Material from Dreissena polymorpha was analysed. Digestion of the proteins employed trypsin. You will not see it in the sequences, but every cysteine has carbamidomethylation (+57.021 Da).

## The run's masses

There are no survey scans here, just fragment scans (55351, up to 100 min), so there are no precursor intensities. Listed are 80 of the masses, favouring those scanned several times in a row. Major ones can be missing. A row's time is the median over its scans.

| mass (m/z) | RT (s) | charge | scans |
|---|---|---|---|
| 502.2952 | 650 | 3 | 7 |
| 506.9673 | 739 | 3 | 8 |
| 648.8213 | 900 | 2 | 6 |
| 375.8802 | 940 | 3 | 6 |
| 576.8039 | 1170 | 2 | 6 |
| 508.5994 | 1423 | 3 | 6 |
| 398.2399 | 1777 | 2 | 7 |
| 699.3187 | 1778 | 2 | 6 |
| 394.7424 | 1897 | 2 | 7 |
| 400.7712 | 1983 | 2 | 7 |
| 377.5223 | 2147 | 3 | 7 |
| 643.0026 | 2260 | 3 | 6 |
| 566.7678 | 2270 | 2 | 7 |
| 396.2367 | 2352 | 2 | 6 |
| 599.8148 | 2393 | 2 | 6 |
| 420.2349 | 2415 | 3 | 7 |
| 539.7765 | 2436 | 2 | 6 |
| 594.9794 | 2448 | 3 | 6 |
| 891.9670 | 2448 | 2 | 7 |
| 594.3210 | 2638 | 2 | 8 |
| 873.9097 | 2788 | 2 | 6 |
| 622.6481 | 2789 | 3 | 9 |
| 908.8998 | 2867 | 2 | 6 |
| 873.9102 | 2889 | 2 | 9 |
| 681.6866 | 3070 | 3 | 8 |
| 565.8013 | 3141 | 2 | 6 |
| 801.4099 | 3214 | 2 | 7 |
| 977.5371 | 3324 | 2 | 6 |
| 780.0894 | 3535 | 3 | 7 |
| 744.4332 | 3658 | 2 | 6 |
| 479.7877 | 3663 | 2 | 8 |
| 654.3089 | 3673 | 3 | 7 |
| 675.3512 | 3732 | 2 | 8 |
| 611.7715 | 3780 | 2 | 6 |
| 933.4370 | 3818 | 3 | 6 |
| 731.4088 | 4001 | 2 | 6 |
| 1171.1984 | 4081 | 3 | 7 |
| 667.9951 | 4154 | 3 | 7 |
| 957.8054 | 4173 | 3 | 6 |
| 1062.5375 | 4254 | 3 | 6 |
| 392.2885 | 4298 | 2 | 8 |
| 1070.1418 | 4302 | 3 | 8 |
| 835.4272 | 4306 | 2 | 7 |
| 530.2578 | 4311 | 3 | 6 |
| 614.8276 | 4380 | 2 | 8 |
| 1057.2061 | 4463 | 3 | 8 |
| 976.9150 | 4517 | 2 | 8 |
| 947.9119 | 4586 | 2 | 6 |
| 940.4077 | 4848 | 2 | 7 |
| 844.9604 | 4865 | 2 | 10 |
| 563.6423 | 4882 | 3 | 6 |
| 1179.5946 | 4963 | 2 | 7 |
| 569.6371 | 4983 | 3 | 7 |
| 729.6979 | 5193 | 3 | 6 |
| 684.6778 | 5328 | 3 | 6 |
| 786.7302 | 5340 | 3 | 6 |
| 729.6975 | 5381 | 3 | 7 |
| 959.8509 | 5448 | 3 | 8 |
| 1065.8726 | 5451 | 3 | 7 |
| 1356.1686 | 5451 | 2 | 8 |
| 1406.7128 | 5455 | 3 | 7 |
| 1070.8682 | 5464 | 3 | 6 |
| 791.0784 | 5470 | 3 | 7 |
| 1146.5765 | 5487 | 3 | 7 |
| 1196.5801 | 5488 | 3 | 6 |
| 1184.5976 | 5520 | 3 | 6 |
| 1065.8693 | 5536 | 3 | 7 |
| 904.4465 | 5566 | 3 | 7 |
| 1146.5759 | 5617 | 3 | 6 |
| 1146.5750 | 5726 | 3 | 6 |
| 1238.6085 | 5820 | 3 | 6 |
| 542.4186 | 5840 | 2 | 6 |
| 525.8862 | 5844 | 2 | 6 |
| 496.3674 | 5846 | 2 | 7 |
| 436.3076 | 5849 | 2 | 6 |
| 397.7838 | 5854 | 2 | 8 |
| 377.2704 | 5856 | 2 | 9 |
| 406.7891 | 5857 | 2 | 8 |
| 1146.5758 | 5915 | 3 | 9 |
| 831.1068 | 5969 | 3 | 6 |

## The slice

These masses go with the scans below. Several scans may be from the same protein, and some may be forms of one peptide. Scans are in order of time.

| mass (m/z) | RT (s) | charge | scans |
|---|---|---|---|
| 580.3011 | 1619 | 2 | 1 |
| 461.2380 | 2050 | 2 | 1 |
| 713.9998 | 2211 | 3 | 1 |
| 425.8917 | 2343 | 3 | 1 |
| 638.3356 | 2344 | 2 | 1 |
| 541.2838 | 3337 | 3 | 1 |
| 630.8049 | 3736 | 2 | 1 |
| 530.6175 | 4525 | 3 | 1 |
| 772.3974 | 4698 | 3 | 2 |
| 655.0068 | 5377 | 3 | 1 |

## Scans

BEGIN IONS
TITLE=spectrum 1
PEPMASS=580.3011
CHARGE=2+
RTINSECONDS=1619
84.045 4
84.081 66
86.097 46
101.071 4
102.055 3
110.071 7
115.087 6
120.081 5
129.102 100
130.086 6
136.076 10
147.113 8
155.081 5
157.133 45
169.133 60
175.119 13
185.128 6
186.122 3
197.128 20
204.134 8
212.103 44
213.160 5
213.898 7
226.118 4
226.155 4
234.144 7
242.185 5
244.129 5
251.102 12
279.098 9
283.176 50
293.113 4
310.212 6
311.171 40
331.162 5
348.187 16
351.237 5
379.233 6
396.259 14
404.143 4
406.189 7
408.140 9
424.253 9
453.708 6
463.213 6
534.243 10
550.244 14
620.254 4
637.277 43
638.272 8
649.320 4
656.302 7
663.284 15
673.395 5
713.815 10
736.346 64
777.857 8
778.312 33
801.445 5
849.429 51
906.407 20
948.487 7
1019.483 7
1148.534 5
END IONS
Labelled peaks:
147.113: y1 +K
234.144: y2 +S
348.187: y3 +N
463.213: y4 +D
550.244: y5 +S
637.277: y6 +S
736.346: y7 +V
849.429: y8 +I
212.103: b3 +GGP
311.171: b4 +V
424.253: b5 +I
129.102: y1-H2O
130.086: y1-NH3
331.162: y3-NH3
620.254: y6-NH3
283.176: a4
396.259: a5
310.212: int(PVI)
404.143: int(SSDN)
84.081: immonium K-NH3
86.097: immonium L/I
Candidate sequences: {"GGPVIVSSDNSK": "high"}
Source protein: Ig-like domain-containing protein (DPMN_056128, A0A9D4CT25)

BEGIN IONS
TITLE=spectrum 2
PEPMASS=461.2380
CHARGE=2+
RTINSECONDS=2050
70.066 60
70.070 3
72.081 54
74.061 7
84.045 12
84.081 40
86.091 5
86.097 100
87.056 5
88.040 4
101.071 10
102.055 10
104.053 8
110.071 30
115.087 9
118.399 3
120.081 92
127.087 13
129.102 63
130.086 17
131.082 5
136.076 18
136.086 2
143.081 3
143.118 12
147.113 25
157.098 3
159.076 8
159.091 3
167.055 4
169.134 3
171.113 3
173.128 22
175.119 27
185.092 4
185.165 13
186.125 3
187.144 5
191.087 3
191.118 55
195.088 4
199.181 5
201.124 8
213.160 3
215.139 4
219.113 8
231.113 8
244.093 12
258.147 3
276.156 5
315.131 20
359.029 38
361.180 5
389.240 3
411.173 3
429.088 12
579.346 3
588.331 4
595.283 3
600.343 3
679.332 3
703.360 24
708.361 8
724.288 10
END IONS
Labelled peaks:
147.113: y1 +K
276.156: y2 +E
389.240: y3 +L
588.331: y5 +QA
703.360: y6 +D
219.113: b2 +AF
129.102: y1-H2O
130.086: y1-NH3
258.147: y2-H2O
191.118: a2
315.131: int(DQA)
84.045: immonium E-H2O
84.081: immonium K-NH3
86.097: immonium L/I
88.040: immonium D
101.071: immonium Q
102.055: immonium E
120.081: immonium F
Candidate sequences: {"AFDQALEK": "medium"}
Source protein: Aminopeptidase (DPMN_022999, A0A9D4LLF9), if the peptide is right

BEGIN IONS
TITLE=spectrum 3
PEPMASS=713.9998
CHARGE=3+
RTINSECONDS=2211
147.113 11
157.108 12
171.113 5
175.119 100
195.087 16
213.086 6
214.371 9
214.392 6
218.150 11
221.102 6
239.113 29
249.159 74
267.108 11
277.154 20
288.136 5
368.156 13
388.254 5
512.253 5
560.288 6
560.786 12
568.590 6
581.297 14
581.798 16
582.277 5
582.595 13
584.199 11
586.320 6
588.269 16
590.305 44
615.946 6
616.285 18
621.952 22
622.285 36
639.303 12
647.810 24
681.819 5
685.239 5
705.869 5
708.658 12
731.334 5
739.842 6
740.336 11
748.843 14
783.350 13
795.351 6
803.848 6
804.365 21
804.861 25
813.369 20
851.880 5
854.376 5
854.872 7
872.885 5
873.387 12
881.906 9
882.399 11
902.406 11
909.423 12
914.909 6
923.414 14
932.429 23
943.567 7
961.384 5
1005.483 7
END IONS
Labelled peaks:
175.119: y1 +R
590.305: y8++
647.810: y9++ +D
748.843: y11++ +SD
813.369: y12++ +E
881.906: y13++ +H
588.269: y13+++
932.429: y14++ +T
621.952: y14+++
277.154: b2 +YL
731.334: b6
961.384: b8 +DD
157.108: y1-H2O
581.297: y8-H2O++
581.798: y8-NH3++
639.303: y9-NH3++
739.842: y11-H2O++
740.336: y11-NH3++
804.365: y12-H2O++
804.861: y12-NH3++
872.885: y13-H2O++
873.387: y13-NH3++
923.414: y14-H2O++
249.159: a2
221.102: int(TH-H2O)
239.113: int(TH)
267.108: int(HE)
368.156: int(THE)
622.285: y14+++ iso1
Candidate sequences: {"YLTHESDDERWETFRR": "high"}
Source protein: protein kinase C (DPMN_096446, A0A9D4L9S1)

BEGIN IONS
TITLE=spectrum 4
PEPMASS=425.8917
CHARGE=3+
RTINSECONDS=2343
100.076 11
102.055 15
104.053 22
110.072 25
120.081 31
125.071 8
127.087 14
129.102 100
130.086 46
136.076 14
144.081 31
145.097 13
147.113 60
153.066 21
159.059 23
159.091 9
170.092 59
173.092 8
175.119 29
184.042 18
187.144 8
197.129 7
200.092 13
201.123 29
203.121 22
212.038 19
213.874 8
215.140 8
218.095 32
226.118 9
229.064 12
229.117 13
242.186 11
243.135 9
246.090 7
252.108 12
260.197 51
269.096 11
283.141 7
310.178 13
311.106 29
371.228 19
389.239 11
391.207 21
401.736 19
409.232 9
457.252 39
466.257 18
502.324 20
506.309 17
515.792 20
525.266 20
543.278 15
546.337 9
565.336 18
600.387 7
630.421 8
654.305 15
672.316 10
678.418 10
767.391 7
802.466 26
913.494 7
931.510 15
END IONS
Labelled peaks:
147.113: y1 +K
260.197: y2 +L
389.239: y3 +E
502.324: y4 +L
630.421: y5 +K
802.466: y7 +GD
401.736: y7++
931.510: y8 +E
466.257: y8++
515.792: y9++ +V
246.090: b2 +NM
129.102: y1-H2O
130.086: y1-NH3
242.186: y2-H2O
371.228: y3-H2O
913.494: y8-H2O
457.252: y8-H2O++
229.064: b2-NH3
218.095: a2
102.055: immonium E
104.053: immonium M
Candidate sequences: {"NMVEGDKLELK": "high"}
Source protein: Ig-like domain-containing protein (DPMN_056128, A0A9D4CT25)

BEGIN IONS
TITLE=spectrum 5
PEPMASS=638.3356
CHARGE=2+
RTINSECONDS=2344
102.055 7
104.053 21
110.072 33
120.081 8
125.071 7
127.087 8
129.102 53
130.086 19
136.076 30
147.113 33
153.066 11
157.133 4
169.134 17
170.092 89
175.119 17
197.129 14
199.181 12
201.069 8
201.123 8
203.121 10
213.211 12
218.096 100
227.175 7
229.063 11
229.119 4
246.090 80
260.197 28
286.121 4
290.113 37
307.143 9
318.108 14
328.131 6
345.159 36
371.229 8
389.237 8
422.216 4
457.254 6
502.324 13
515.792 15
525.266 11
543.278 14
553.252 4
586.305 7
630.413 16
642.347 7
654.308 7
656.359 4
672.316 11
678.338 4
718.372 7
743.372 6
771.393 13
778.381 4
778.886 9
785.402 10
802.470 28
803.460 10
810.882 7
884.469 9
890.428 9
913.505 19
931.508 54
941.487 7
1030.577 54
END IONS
Same neutral mass as scan 4, at another charge and at about the same time. The peaks in common include scan 4's y1, y2, y3, y4, y5, y7, y8 and y9++.
Labelled peaks:
147.113: y1 +K
260.197: y2 +L
389.237: y3 +E
502.324: y4 +L
630.413: y5 +K
802.470: y7 +GD
931.508: y8 +E
1030.577: y9 +V
515.792: y9++
246.090: b2 +NM
345.159: b3 +V
129.102: y1-H2O
130.086: y1-NH3
371.229: y3-H2O
913.505: y8-H2O
457.254: y8-H2O++
229.063: b2-NH3
328.131: b3-NH3
218.096: a2
201.123: int(VE-CO)
229.119: int(VE)
102.055: immonium E
104.053: immonium M
Candidate sequences: {"NMVEGDKLELK": "high"}
Source protein: Ig-like domain-containing protein (DPMN_056128, A0A9D4CT25)

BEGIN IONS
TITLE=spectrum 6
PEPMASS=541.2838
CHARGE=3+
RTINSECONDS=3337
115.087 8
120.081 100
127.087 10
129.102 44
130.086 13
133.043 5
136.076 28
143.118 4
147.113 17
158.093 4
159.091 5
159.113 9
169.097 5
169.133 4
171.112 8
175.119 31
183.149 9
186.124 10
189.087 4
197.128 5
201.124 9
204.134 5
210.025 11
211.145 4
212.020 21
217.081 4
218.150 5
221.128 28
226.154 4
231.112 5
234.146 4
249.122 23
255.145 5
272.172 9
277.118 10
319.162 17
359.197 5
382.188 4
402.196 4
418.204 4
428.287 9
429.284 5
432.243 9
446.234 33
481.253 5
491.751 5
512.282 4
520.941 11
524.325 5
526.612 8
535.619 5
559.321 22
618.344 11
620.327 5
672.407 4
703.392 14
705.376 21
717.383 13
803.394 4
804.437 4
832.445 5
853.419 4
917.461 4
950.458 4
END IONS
Labelled peaks:
175.119: y1 +R
272.172: y2 +P
359.197: y3 +S
446.234: y4 +S
559.321: y5 +L
672.407: y6 +I
803.394: b7
402.196: b7++
158.093: y1-NH3
255.145: y2-NH3
Candidate sequences: {"LKGDM(+15.99)LEM(+15.99)ILSSPR": "high"}
Source protein: protein kinase C (DPMN_096446, A0A9D4L9S1)
Further peaks fit a co-eluting peptide: EFVSSVLDGK (2+, m/z 540.78): y1 147.113, y2 204.134, b2 277.118, y3 319.162, y4 432.243, y6 618.344, y7 705.376

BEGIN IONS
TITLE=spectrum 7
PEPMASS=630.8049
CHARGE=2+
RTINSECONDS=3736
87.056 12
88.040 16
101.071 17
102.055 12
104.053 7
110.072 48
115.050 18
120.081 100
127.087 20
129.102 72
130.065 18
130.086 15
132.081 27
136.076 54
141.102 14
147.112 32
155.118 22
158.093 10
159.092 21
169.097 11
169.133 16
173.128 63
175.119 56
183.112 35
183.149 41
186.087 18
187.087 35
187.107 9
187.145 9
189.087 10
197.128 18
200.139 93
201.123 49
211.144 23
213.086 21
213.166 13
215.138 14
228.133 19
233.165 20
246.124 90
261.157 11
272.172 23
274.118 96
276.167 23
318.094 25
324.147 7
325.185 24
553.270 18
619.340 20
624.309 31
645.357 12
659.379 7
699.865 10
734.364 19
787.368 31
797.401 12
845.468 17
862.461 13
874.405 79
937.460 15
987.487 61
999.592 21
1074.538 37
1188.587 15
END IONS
Labelled peaks:
175.119: y1 +R
553.270: y4 +YQS
624.309: y5 +A
787.368: y6 +Y
874.405: y7 +S
987.487: y8 +L
274.118: b2 +SW
158.093: y1-NH3
246.124: a2
101.071: immonium Q
136.076: immonium Y
159.092: immonium W
Candidate sequences: {"SWLSYAYQSR": "high"}
Source protein: Splicing factor 3B subunit 3 (DPMN_172961, A0A9D4IF30)

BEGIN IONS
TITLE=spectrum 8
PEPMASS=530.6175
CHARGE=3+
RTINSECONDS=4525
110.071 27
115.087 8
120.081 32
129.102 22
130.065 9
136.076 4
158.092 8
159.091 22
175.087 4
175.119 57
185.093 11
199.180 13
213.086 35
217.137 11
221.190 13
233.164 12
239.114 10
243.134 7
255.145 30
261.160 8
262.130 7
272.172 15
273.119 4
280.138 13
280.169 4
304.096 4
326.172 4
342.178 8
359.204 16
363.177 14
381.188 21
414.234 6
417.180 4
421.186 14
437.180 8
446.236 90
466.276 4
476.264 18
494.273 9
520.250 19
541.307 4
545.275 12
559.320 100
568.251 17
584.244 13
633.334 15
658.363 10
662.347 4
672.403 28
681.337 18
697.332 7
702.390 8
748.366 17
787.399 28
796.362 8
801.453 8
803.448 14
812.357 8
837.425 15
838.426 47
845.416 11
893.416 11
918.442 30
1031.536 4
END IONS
Compared with scan 6, the neutral mass is about 32.00 Da lighter. Shared peaks include that scan's y1, y2, y3, y4, y5 and y6.
Labelled peaks:
175.119: y1 +R
272.172: y2 +P
359.204: y3 +S
446.236: y4 +S
559.320: y5 +L
672.403: y6 +I
803.448: y7 +M
414.234: b4
545.275: b5 +M
658.363: b6 +L
787.399: b7 +E
918.442: b8 +M
1031.536: b9 +I
158.092: y1-NH3
255.145: y2-NH3
342.178: y3-NH3
541.307: y5-H2O
185.093: int(SP)
243.134: int(LE)
304.096: int(GDM)
417.180: int(GDML)
Candidate sequences: {"LKGDMLEMILSSPR": "high"}
Source protein: protein kinase C (DPMN_096446, A0A9D4L9S1)

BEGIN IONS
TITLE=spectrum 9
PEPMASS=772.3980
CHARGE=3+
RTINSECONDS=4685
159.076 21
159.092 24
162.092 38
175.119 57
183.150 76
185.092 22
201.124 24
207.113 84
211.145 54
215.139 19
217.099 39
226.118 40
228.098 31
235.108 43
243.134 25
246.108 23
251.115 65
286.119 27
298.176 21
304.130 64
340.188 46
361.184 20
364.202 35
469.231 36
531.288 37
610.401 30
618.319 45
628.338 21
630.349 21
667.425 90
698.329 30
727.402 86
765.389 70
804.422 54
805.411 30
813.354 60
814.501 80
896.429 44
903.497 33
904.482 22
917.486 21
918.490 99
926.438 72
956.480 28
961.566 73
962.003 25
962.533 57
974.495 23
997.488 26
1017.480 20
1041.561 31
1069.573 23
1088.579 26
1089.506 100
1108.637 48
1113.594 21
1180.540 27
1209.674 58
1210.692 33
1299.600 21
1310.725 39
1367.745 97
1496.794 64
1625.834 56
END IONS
Labelled peaks:
610.401: y5
667.425: y6 +G
814.501: y7 +F
961.566: y8 +F
1108.637: y9 +F
1209.674: y10 +T
1310.725: y11 +T
1367.745: y12 +G
1496.794: y13 +E
1625.834: y14 +E
918.490: y16++ +PL
962.003: y17++ +S
235.108: b2 +FS
804.422: y14-H2O++
217.099: b2-H2O
304.130: b3-H2O
207.113: a2
228.098: int(SSA-H2O)
246.108: int(SSA)
298.176: int(SPL)
340.188: int(PLE)
469.231: int(PLEE)
Candidate sequences: {"FSSASPLEEGTTFFFGPRPLK": "high"}
Source protein: Splicing factor 3B subunit 3 (DPMN_172961, A0A9D4IF30)
Further peaks fit a co-eluting peptide: KDLYANVVLSGGTTMFSGIADR (3+, m/z 772.40): y1 175.119, y3 361.184, y5 531.288, y6 618.319, y7 765.389, y8 896.429, b8 903.497, y13 1299.600

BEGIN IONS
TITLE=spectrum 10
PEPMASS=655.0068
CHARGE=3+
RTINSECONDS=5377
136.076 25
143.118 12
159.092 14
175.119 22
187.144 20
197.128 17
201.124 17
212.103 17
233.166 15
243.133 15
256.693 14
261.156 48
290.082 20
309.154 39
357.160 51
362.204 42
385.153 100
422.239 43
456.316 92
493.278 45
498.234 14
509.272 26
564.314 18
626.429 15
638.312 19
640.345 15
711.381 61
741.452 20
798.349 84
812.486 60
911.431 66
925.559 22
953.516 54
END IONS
Labelled peaks:
261.156: y2 +NK
362.204: y3 +T
509.272: y4 +F
638.312: y5 +E
798.349: y6 +C
911.431: y7 +L
493.278: b5
564.314: b6 +A
711.381: b7 +F
953.516: b9 +LE
212.103: int(PN)
243.133: int(LE)
290.082: int(CE)
309.154: int(PPN)
422.239: int(PPNI)
640.345: int(PPNIAF)
Candidate sequences: {"APPNIAFLEVLCEFTNK": "high"}
Source protein: Cohesin subunit SCC3/SA HEAT-repeats domain-containing protein (DPMN_133208, A0A9D4FY10)

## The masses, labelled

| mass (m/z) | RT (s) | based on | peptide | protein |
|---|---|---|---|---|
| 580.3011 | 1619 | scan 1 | GGPVIVSSDNSK | Ig-like domain-containing protein (A0A9D4CT25) |
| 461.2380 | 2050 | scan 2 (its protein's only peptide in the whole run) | AFDQALEK (uncertain) | Aminopeptidase (A0A9D4LLF9), if the peptide is right (rests on one peptide) |
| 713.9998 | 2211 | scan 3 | YLTHESDDERWETFRR | protein kinase C (A0A9D4L9S1) |
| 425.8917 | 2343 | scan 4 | NMVEGDKLELK | Ig-like domain-containing protein (A0A9D4CT25) |
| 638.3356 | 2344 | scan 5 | NMVEGDKLELK | Ig-like domain-containing protein (A0A9D4CT25) |
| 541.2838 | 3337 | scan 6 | LKGDM(+15.99)LEM(+15.99)ILSSPR | protein kinase C (A0A9D4L9S1) |
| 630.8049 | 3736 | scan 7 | SWLSYAYQSR | Splicing factor 3B subunit 3 (A0A9D4IF30) |
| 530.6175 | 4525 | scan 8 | LKGDMLEMILSSPR | protein kinase C (A0A9D4L9S1) |
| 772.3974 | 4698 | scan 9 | FSSASPLEEGTTFFFGPRPLK | Splicing factor 3B subunit 3 (A0A9D4IF30) |
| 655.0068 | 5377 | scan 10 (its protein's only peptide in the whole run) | APPNIAFLEVLCEFTNK | Cohesin subunit SCC3/SA HEAT-repeats domain-containing protein (A0A9D4FY10) (rests on one peptide) |

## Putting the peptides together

- Scans 1, 4 and 5: 2 peptides of Ig-like domain-containing protein (DPMN_056128, A0A9D4CT25). These scans cover residues 150-172 of its 306 residues.
- Scans 3, 6 and 8: 2 peptides of protein kinase C (DPMN_096446, A0A9D4L9S1). These scans cover residues 557-570 and 754-769 of its 806 residues.
- Scans 7 and 9: 2 peptides of Splicing factor 3B subunit 3 (DPMN_172961, A0A9D4IF30). These scans cover residues 373-393 and 719-728 of its 1216 residues.